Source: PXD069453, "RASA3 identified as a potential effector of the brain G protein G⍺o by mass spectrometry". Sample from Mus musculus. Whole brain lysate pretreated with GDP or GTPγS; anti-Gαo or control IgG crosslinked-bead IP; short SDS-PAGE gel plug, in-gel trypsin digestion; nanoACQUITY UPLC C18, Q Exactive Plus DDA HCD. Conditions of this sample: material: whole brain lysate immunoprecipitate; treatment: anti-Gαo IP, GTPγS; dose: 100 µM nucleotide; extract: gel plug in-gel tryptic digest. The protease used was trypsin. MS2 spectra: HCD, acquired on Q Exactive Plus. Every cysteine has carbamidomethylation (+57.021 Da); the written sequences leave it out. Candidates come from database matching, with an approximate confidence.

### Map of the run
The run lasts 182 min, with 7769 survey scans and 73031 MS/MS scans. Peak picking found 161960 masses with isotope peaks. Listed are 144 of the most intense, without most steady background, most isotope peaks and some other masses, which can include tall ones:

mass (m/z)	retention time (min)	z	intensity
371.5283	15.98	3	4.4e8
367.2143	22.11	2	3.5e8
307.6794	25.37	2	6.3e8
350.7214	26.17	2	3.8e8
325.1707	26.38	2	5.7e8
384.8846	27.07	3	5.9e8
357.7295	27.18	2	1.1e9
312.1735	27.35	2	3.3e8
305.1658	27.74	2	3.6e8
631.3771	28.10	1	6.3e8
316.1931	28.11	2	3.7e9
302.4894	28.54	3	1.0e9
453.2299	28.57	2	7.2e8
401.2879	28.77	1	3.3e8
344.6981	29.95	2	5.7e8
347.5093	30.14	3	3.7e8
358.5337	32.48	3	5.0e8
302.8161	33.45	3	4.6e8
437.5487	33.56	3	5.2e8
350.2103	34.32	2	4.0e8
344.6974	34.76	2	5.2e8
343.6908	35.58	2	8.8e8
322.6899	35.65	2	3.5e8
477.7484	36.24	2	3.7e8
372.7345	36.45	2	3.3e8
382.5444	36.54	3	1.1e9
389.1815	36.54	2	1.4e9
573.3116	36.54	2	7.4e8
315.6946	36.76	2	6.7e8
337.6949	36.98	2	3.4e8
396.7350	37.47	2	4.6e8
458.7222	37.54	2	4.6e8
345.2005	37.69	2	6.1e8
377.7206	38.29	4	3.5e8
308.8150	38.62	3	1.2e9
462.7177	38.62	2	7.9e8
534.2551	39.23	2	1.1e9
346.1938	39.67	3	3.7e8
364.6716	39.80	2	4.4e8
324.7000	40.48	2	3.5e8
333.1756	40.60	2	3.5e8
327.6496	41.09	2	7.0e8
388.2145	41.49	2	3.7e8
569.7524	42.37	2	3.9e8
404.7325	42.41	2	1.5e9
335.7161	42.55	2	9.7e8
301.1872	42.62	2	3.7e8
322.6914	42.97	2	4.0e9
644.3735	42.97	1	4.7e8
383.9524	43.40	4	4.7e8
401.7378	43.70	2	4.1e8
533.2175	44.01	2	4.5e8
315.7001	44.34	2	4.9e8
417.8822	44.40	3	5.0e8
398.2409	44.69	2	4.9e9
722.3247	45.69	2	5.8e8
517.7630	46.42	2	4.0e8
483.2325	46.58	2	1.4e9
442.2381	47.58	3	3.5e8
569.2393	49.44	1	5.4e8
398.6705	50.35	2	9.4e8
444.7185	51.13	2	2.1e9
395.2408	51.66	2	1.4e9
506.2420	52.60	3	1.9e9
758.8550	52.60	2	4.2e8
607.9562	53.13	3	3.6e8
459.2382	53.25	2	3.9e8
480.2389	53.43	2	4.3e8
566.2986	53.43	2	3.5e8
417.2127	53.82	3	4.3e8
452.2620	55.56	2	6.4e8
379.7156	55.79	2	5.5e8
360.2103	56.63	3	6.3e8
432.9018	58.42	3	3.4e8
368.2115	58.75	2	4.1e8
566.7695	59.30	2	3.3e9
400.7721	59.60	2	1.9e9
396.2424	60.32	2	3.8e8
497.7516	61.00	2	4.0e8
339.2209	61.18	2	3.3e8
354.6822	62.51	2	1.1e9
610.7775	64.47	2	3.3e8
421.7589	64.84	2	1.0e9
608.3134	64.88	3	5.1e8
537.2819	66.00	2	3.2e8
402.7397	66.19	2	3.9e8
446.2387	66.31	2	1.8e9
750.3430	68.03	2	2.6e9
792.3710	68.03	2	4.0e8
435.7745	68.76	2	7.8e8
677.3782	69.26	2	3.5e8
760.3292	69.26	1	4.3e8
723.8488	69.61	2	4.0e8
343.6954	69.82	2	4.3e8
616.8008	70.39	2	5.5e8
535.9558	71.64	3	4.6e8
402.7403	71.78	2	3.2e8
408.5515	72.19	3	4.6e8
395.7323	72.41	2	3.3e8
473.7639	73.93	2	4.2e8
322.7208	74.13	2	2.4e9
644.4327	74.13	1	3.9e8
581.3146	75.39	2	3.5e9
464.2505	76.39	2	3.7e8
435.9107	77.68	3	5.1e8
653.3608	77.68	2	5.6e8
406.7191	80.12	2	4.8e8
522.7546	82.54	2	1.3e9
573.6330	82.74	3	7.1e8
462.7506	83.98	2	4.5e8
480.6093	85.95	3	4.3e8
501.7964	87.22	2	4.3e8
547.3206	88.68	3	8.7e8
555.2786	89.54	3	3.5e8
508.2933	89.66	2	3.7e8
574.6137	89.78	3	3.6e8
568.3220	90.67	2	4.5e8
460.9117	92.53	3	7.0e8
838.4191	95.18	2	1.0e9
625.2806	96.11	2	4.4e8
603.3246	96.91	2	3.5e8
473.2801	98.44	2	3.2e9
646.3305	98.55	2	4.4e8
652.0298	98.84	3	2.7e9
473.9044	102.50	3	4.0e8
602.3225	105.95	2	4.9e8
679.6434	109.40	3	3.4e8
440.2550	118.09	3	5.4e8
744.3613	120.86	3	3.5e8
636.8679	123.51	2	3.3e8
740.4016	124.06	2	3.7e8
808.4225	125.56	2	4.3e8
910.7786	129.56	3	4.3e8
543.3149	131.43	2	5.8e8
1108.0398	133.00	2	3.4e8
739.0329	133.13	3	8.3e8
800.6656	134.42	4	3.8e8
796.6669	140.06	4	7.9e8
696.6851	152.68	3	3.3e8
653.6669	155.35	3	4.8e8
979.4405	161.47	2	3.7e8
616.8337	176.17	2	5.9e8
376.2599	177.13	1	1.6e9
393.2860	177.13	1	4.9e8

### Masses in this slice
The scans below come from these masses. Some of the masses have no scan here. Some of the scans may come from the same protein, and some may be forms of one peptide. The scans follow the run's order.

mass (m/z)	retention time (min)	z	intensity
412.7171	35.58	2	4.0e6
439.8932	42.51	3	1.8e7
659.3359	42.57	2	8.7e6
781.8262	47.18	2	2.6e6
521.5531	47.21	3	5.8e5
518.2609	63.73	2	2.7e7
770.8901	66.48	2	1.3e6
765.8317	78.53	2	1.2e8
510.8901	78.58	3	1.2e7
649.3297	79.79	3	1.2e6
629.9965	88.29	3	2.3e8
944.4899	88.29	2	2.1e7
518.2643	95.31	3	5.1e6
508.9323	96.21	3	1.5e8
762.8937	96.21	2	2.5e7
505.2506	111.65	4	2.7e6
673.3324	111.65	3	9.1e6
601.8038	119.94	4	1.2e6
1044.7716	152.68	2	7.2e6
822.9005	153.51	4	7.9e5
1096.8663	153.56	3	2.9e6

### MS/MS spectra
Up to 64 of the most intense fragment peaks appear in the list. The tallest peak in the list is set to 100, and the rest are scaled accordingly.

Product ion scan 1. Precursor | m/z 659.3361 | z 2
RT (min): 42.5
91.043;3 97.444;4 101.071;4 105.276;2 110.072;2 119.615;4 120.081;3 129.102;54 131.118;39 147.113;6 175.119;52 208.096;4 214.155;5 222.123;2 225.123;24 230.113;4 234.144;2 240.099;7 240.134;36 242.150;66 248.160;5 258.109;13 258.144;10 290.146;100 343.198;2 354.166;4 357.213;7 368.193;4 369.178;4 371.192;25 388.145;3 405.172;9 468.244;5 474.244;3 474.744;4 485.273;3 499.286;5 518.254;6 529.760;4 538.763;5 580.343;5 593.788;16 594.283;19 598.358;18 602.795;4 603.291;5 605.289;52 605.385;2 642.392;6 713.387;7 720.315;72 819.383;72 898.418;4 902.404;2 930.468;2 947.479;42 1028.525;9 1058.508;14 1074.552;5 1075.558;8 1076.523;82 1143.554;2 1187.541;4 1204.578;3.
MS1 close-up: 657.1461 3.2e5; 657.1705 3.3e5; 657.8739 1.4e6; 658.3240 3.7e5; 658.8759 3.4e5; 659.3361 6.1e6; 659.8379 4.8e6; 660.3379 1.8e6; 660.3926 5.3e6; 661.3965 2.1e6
Peak assignments:
101.071: imm Q
175.119: y1
214.155: a2
225.123: b2-NH3
230.113: int QE-CO
240.099: int QE-H2O
240.134: int EK-H2O
242.150: b2
258.109: int QE
258.144: int EK
290.146: y2
343.198: a3
354.166: b3-NH3
357.213: int EKV
371.192: b3
388.145: y3-NH3
405.172: y3
474.244: y8 2+
474.744: y8 2+ isotope
485.273: int QEKV
499.286: b4
518.254: y4
529.760: y9-H2O 2+
538.763: y9 2+
580.343: b5-H2O
593.788: y10-H2O 2+
594.283: y10-NH3 2+
598.358: b5
602.795: y10 2+
603.291: y10 2+ isotope
605.289: y5
713.387: b6
720.315: y6
819.383: y7
947.479: y8
1028.525: b9
1058.508: y9-H2O
1076.523: y9
1143.554: b10
1204.578: y10
Likeliest peptide: IQEKVDSIDDR (very strong)
Protein: Spectrin beta chain, non-erythrocytic 1 (Sptbn1, Q62261)

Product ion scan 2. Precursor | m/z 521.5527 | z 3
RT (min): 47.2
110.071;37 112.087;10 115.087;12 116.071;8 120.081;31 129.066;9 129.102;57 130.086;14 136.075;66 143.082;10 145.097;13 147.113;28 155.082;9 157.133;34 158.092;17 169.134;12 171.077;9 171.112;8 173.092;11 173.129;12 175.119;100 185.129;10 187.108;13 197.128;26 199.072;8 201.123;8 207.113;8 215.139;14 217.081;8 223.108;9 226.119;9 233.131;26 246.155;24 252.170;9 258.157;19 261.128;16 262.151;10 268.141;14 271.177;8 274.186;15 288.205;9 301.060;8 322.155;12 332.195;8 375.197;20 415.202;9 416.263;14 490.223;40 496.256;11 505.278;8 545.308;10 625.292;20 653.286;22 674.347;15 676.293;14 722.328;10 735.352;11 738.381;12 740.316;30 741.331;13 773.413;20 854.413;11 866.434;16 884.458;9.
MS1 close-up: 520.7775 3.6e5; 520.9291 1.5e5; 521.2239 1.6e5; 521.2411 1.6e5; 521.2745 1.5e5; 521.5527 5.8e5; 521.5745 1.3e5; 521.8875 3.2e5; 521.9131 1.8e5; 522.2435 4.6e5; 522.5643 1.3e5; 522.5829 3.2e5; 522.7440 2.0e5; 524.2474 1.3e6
Peak assignments:
112.087: imm R-NH3
136.075: imm Y
158.092: y1-NH3
175.119: y1
197.128: b2-CH4SO
233.131: a2
246.155: y2
261.128: b2
375.197: y3
415.202: b4-H2O
490.223: y4
653.286: y5
676.293: b6
740.316: y6
Likeliest peptide: M(+15.99)LTAQDM(+15.99)SYDEAR (very strong)
Protein: Spectrin beta chain, non-erythrocytic 1 (Sptbn1, Q62261)

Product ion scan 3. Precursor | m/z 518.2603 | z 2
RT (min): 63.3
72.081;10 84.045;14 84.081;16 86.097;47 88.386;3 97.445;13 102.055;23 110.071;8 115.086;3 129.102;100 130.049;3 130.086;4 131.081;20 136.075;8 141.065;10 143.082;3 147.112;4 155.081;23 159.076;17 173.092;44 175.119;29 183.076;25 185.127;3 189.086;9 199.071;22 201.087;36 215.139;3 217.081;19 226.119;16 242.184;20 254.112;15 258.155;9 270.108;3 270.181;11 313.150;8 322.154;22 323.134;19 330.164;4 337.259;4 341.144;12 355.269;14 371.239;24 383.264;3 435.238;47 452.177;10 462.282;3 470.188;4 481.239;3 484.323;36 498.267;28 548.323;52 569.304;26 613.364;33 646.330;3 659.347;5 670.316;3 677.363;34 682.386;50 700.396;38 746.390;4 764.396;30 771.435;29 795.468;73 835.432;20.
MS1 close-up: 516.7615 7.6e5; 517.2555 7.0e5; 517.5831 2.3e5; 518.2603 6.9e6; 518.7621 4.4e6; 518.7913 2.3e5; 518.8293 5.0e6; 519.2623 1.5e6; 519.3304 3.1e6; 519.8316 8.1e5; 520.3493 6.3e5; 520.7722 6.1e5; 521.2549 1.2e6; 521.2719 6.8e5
Peak assignments:
84.045: imm E-H2O
86.097: imm L/I
102.055: a1
173.092: a2
175.119: y1
183.076: b2-H2O
201.087: b2
254.112: b3-H2O
258.155: y2-CH4SO
322.154: y2
330.164: int SEL
341.144: b4-H2O
371.239: y3-CH4SO
435.238: y3
470.188: b5-H2O
484.323: y4-CH4SO
548.323: y4
613.364: y5-CH4SO
659.347: y5-H2O
677.363: y5
700.396: y6-CH4SO
746.390: y6-H2O
764.396: y6
771.435: y7-CH4SO
835.432: y7
Likeliest peptide: EAASELLM(+15.99)R (very strong)
Protein: Spectrin beta chain, non-erythrocytic 1 (Sptbn1, Q62261)

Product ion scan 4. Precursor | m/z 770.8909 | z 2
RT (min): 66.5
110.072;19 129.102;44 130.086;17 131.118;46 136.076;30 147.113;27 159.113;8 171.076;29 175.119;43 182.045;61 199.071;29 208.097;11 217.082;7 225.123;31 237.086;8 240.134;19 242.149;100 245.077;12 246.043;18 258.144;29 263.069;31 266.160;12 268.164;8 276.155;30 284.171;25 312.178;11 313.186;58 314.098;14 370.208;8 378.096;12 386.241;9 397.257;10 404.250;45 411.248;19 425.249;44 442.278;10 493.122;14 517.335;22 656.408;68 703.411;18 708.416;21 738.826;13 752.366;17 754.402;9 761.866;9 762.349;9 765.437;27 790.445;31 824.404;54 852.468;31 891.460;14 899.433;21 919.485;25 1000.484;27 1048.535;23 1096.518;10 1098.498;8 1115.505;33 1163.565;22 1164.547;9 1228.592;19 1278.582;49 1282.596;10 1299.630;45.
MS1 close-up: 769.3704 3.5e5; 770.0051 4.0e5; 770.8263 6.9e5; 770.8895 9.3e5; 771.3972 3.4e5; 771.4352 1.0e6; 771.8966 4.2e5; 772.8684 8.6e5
Peak assignments:
110.072: imm H
129.102: y1-H2O
130.086: y1-NH3
147.113: y1
225.123: b2-NH3
242.149: b2
266.160: y2-H2O
284.171: y2
313.186: b3
397.257: y3
824.404: y6-H2O
899.433: y7
1000.484: y8
1115.505: y9
1228.592: y10
1282.596: y11-NH3
1299.630: y11
Likeliest peptide: LQALDTGW(+15.99)NELHK (moderate)
Protein: Spectrin beta chain, non-erythrocytic 1 (Sptbn1, Q62261), if the peptide is right

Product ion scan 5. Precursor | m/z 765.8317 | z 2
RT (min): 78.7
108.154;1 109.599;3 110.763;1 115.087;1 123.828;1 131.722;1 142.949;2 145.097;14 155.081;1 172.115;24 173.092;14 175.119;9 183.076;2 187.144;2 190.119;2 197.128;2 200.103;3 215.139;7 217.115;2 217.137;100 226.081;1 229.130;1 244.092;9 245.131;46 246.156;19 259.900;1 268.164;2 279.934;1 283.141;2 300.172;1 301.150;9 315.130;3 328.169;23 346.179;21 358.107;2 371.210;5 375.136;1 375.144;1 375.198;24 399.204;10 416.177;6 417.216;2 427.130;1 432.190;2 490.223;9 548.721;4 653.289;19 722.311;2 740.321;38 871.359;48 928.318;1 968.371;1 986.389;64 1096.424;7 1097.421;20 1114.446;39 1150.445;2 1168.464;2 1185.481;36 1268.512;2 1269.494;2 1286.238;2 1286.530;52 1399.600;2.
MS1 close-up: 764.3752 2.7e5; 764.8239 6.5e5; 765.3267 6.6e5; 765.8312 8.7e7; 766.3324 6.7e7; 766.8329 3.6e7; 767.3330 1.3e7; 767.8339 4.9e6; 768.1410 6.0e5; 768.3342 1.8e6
Compared with scan 2, the neutral mass is about 31.99 Da lighter. The peaks in common include that scan's y1, y2, y3, y4, y5 and y6.
Peak assignments:
145.097: int TA-CO
155.081: int TA-H2O
173.092: int TA
175.119: y1
187.144: int LT-CO
197.128: int LT-H2O
200.103: int AQ
215.139: int LT
217.137: a2
229.130: y2-NH3
244.092: int QD
245.131: b2
246.156: y2
283.141: int TAQ-H2O
301.150: int TAQ
315.130: int AQD
328.169: b3-H2O
346.179: b3
375.198: y3
399.204: b4-H2O
416.177: int TAQD
417.216: b4
490.223: y4
548.721: y9-H2O 2+
653.289: y5
722.311: y6-H2O
740.321: y6
871.359: y7
968.371: y8-H2O
986.389: y8
1097.421: y9-NH3
1114.446: y9
1168.464: y10-NH3
1185.481: y10
1268.512: y11-H2O
1269.494: y11-NH3
1286.530: y11
Likeliest peptide: MLTAQDMSYDEAR (very strong)
Protein: Spectrin beta chain, non-erythrocytic 1 (Sptbn1, Q62261)

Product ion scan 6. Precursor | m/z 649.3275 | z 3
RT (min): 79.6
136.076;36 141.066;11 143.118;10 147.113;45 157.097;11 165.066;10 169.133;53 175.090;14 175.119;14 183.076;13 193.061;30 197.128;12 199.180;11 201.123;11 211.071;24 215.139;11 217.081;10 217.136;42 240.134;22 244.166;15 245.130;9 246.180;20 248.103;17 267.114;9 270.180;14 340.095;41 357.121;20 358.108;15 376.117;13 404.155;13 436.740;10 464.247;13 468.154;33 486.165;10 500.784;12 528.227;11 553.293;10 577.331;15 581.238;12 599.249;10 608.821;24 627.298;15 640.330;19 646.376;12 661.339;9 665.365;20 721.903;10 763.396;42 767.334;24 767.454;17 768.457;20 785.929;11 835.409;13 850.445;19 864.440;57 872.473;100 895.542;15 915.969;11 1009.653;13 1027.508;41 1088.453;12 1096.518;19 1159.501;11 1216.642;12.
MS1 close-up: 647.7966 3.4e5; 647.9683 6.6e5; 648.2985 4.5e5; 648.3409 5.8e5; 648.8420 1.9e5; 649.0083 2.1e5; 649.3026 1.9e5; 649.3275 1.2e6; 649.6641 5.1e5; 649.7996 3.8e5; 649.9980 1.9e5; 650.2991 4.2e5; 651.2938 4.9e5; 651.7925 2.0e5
Peak assignments:
147.113: y1
211.071: b2-H2O
246.180: y2
270.180: int AVV
358.108: b3-H2O
376.117: b3
436.740: y8 2+
486.165: b4-H2O
500.784: y9 2+
528.227: int PETEA
599.249: b5-H2O
608.821: y11 2+
627.298: int PETEAV
646.376: y6
665.365: y12 2+
721.903: y13 2+
785.929: y14 2+
850.445: y15-H2O 2+
872.473: y8
1216.642: y11
Likeliest peptide: (+42.01)-EGM(+15.99)QLISEKPETEAVVK (moderate)
Protein: Spectrin beta chain, non-erythrocytic 1 (Sptbn1, Q62261), if the peptide is right

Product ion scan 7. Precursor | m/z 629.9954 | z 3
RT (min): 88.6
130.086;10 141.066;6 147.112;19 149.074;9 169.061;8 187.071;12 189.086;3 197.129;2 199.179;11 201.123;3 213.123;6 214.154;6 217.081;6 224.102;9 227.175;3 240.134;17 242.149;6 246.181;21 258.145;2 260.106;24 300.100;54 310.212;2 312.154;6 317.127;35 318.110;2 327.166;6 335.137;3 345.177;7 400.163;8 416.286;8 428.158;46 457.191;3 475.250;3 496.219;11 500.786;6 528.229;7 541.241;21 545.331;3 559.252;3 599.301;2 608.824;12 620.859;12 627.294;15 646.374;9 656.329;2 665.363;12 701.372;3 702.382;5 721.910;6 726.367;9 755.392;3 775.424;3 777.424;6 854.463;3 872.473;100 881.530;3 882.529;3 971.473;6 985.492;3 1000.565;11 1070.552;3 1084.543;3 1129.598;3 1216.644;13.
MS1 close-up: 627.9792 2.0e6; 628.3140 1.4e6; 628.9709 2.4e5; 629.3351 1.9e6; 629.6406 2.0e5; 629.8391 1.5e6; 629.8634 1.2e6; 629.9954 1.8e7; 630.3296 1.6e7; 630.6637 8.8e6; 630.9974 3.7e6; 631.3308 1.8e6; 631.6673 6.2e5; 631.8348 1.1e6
Peak assignments:
130.086: y1-NH3
147.112: y1
169.061: b2-H2O
187.071: b2
189.086: int SE-CO
199.179: int LI-CO
201.123: int IS
214.154: int QL-CO
217.081: int SE
227.175: int LI
240.134: int EK-H2O
242.149: int QL
246.181: y2
258.145: int EK
260.106: int MQ
300.100: b3-H2O
317.127: int GMQ
318.110: b3
327.166: int SEK-H2O
345.177: int SEK
416.286: y4
428.158: b4-H2O
457.191: int PETE
500.786: y9 2+
528.229: int PETEA
541.241: b5-H2O
545.331: y5
559.252: b5
608.824: y11 2+
627.294: int PETEAV
646.374: y6
665.363: y12 2+
721.910: y13 2+
775.424: y7
777.424: y14-NH3 2+
854.463: y8-H2O
872.473: y8
1000.565: y9
1129.598: y10
1216.644: y11
Likeliest peptide: EGMQLISEKPETEAVVK (very strong)
Protein: Spectrin beta chain, non-erythrocytic 1 (Sptbn1, Q62261)

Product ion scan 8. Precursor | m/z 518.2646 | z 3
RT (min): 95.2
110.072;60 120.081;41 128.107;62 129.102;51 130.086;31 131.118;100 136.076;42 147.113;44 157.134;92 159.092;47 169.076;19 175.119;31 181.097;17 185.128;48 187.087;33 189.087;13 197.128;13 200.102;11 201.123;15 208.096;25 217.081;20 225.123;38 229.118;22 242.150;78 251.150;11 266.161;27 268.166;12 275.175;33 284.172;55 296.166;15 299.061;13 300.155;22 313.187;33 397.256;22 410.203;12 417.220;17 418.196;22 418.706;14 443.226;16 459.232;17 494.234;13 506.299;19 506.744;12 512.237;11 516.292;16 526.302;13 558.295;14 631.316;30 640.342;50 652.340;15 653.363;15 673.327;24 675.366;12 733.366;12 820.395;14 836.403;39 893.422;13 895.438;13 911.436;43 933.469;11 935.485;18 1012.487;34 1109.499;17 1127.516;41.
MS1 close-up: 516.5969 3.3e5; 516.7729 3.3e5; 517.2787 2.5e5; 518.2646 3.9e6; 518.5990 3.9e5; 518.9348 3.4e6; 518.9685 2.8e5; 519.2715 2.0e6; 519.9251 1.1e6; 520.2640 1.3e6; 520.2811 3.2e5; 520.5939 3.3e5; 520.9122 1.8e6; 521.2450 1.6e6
Peak assignments: nothing assigned
Likeliest peptide: no peptide assigned

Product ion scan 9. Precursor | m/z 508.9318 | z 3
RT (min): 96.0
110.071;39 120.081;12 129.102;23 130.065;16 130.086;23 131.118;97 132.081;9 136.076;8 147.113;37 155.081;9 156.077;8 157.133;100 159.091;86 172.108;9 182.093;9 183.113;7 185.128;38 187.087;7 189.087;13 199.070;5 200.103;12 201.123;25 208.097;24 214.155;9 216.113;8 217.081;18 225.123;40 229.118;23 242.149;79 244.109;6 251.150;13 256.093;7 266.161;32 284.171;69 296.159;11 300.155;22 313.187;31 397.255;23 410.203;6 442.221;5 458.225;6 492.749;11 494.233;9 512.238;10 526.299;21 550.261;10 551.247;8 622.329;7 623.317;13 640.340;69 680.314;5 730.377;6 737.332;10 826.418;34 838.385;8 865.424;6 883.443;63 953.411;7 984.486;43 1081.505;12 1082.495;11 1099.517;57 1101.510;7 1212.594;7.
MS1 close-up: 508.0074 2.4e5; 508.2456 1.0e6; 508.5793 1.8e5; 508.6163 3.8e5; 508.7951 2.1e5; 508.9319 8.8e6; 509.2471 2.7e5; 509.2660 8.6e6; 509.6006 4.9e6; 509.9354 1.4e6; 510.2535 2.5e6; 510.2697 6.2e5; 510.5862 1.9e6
Peak assignments:
110.071: imm H
129.102: y1-H2O
130.086: y1-NH3
147.113: y1
157.133: int AL-CO
159.091: imm W
172.108: int QA-CO
185.128: int AL
189.087: int DT-CO
199.070: int DT-H2O
200.103: int QA
201.123: int LD-CO
214.155: a2
216.113: int GW-CO
217.081: int DT
225.123: b2-NH3
229.118: int LD
242.149: b2
244.109: int GW
251.150: int LH
266.161: y2-H2O
284.171: y2
296.159: b3-NH3
300.155: int ALD
313.187: b3
397.255: y3
442.221: y7 2+
492.749: y8 2+
494.233: int NELH
526.299: y4
550.261: y9 2+
622.329: y5-H2O
623.317: y5-NH3
640.340: y5
826.418: y6
865.424: y7-H2O
883.443: y7
984.486: y8
1081.505: y9-H2O
1082.495: y9-NH3
1099.517: y9
1212.594: y10
Likeliest peptide: LQALDTGWNELHK (very strong)
Protein: Spectrin beta chain, non-erythrocytic 1 (Sptbn1, Q62261)

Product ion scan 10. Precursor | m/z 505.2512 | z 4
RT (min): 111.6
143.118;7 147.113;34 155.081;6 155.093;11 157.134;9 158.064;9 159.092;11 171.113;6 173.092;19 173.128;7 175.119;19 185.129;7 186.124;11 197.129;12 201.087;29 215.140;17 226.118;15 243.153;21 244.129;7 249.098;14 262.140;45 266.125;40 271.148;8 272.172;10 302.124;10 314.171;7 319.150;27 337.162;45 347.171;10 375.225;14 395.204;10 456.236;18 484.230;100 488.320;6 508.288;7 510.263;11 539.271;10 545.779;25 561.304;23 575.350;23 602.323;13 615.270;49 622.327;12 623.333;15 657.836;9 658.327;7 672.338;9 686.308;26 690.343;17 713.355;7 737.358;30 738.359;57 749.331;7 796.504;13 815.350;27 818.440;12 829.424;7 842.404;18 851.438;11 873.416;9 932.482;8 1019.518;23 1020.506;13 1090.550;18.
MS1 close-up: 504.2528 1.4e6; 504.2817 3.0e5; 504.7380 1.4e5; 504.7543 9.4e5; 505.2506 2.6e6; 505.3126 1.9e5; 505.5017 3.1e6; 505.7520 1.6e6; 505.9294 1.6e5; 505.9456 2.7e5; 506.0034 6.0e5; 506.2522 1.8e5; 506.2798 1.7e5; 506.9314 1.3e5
Peak assignments:
147.113: y1
157.134: int LA-CO
159.092: imm W
173.092: int AE-CO
185.129: int LA
201.087: int AE
244.129: y2-H2O
249.098: b2-NH3
262.140: y2
266.125: b2
314.171: int AEL
319.150: b3-H2O
337.162: b3
347.171: int QAF
375.225: y3
456.236: a4
484.230: b4
510.263: y8 2+
545.779: y9 2+
561.304: y4
602.323: y10 2+
615.270: b5
657.836: y11-H2O 2+
658.327: y11-NH3 2+
672.338: y5-H2O
686.308: b6
690.343: y5
815.350: b7
818.440: y6
932.482: y7
1019.518: y8
1090.550: y9
Likeliest peptide: HQAFMAELASNKEWLDK (very strong)
Protein: Spectrin beta chain, non-erythrocytic 1 (Sptbn1, Q62261)

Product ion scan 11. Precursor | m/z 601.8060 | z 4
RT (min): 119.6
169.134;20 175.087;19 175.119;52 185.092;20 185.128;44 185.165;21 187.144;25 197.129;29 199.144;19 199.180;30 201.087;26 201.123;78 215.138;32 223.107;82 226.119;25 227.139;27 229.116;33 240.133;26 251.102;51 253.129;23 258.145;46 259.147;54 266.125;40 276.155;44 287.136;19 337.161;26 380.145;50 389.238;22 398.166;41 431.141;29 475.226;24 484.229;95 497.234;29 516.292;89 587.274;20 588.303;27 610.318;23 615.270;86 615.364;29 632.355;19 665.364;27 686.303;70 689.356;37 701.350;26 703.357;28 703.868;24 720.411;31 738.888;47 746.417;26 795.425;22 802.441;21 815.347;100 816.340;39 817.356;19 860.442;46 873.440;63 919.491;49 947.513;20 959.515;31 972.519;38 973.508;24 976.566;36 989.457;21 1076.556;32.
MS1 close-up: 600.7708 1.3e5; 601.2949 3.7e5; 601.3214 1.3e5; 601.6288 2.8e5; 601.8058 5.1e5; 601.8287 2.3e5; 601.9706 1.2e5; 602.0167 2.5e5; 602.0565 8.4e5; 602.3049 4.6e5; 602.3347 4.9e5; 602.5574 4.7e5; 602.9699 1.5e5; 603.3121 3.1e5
Relative to scan 10, this peptide measures about 386.22 Da heavier. Shared peaks include scan 10's b2, b3, b4, b5, b6 and b7. Moved by the same mass, divided by the ion's charge: scan 10's y4 to 947.513 (y7 here), y5 to 1076.556 (y8 here), y8 2+ to 703.357 (y11 2+ here), y9 2+ to 738.888 (y12 2+ here), y10 2+ to 795.425 (y13 2+ here).
Peak assignments:
258.145: y2-H2O
266.125: b2
276.155: y2
337.161: b3
389.238: y3
484.229: b4
587.274: a5
615.270: b5
632.355: y5
686.303: b6
703.357: y11 2+
738.888: y12 2+
795.425: y13 2+
815.347: b7
947.513: y7
1076.556: y8
Likeliest peptide: HQAFMAELASNKEW(+15.99)LDKIEK (moderate)
Protein: Spectrin beta chain, non-erythrocytic 1 (Sptbn1, Q62261), if the peptide is right

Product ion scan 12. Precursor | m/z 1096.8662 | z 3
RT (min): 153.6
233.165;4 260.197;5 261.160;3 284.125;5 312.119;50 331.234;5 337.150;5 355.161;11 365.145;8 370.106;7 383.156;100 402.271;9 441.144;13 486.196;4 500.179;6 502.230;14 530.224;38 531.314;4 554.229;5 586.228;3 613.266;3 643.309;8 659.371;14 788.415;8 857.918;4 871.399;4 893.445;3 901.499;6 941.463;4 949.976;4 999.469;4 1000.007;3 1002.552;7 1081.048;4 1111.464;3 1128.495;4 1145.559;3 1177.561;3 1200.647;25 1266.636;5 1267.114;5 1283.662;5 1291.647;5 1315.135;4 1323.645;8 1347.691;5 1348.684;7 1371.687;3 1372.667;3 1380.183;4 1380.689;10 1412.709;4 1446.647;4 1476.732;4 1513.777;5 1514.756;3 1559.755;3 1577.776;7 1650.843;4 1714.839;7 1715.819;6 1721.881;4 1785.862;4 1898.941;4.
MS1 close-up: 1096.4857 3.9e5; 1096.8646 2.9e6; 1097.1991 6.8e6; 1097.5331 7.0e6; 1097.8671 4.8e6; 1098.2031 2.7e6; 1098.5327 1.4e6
Peak assignments:
233.165: int FL-CO
260.197: y2
261.160: int FL
284.125: a3
312.119: b3
331.234: y3
355.161: a4
365.145: b4-H2O
383.156: b4
402.271: y4
486.196: int NNQE
502.230: a5
530.224: b5
531.314: y5
643.309: b6
659.371: y7
788.415: y8
857.918: y16 2+
871.399: b8
893.445: y17 2+
901.499: y9
941.463: y18-NH3 2+
949.976: y18 2+
1002.552: y10
1081.048: y20 2+
1111.464: b10-NH3
1128.495: b10
1145.559: y21 2+
1200.647: y12
1291.647: y24-CH4SO 2+
1315.135: y24-NH3 2+
1323.645: y24 2+
1347.691: y13
1348.684: y13 isotope
1380.183: y25 2+
1380.689: y25 2+ isotope
1476.732: y14
1513.777: y15-CH4SO
1559.755: y15-H2O
1577.776: y15
1650.843: y16-CH4SO
1714.839: y16
1721.881: y17-CH4SO
1785.862: y17
1898.941: y18
Likeliest peptide: (-17.03)-QAEAFLNNQEYVLAHTEM(+15.99)PTTLEGAEAAIK (very strong)
Protein: Spectrin beta chain, non-erythrocytic 1 (Sptbn1, Q62261)

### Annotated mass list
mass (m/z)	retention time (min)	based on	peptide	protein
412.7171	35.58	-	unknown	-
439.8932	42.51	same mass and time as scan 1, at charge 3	IQEKVDSIDDR	Sptbn1
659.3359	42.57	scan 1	IQEKVDSIDDR	Sptbn1
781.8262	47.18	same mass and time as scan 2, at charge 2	M(+15.99)LTAQDM(+15.99)SYDEAR	Sptbn1
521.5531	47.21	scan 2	M(+15.99)LTAQDM(+15.99)SYDEAR	Sptbn1
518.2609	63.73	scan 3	EAASELLM(+15.99)R	Sptbn1
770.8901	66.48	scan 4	LQALDTGW(+15.99)NELHK (uncertain)	Sptbn1, if the peptide is right
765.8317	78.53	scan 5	MLTAQDMSYDEAR	Sptbn1
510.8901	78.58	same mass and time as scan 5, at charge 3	MLTAQDMSYDEAR	Sptbn1
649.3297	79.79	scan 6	(+42.01)-EGM(+15.99)QLISEKPETEAVVK (uncertain)	Sptbn1, if the peptide is right
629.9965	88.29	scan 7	EGMQLISEKPETEAVVK	Sptbn1
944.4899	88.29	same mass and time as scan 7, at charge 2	EGMQLISEKPETEAVVK	Sptbn1
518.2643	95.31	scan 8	unknown	-
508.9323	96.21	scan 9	LQALDTGWNELHK	Sptbn1
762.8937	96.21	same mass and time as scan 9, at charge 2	LQALDTGWNELHK	Sptbn1
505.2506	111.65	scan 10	HQAFMAELASNKEWLDK	Sptbn1
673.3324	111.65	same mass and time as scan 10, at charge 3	HQAFMAELASNKEWLDK	Sptbn1
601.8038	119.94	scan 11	HQAFMAELASNKEW(+15.99)LDKIEK (uncertain)	Sptbn1, if the peptide is right
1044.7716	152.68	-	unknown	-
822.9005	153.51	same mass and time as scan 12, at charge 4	(-17.03)-QAEAFLNNQEYVLAHTEM(+15.99)PTTLEGAEAAIK	Sptbn1
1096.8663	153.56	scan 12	(-17.03)-QAEAFLNNQEYVLAHTEM(+15.99)PTTLEGAEAAIK	Sptbn1

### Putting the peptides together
- Scans 1, 2, 3, 5, 7, 9, 10 and 12: 7 peptides of Spectrin beta chain, non-erythrocytic 1 (Sptbn1, Q62261). These scans cover residues 1144-1156, 1180-1209, 1246-1256, 1262-1270, 1295-1307, 1316-1332 and 1336-1352 of its 2363 residues. Scans 4, 6 and 11 may belong here too.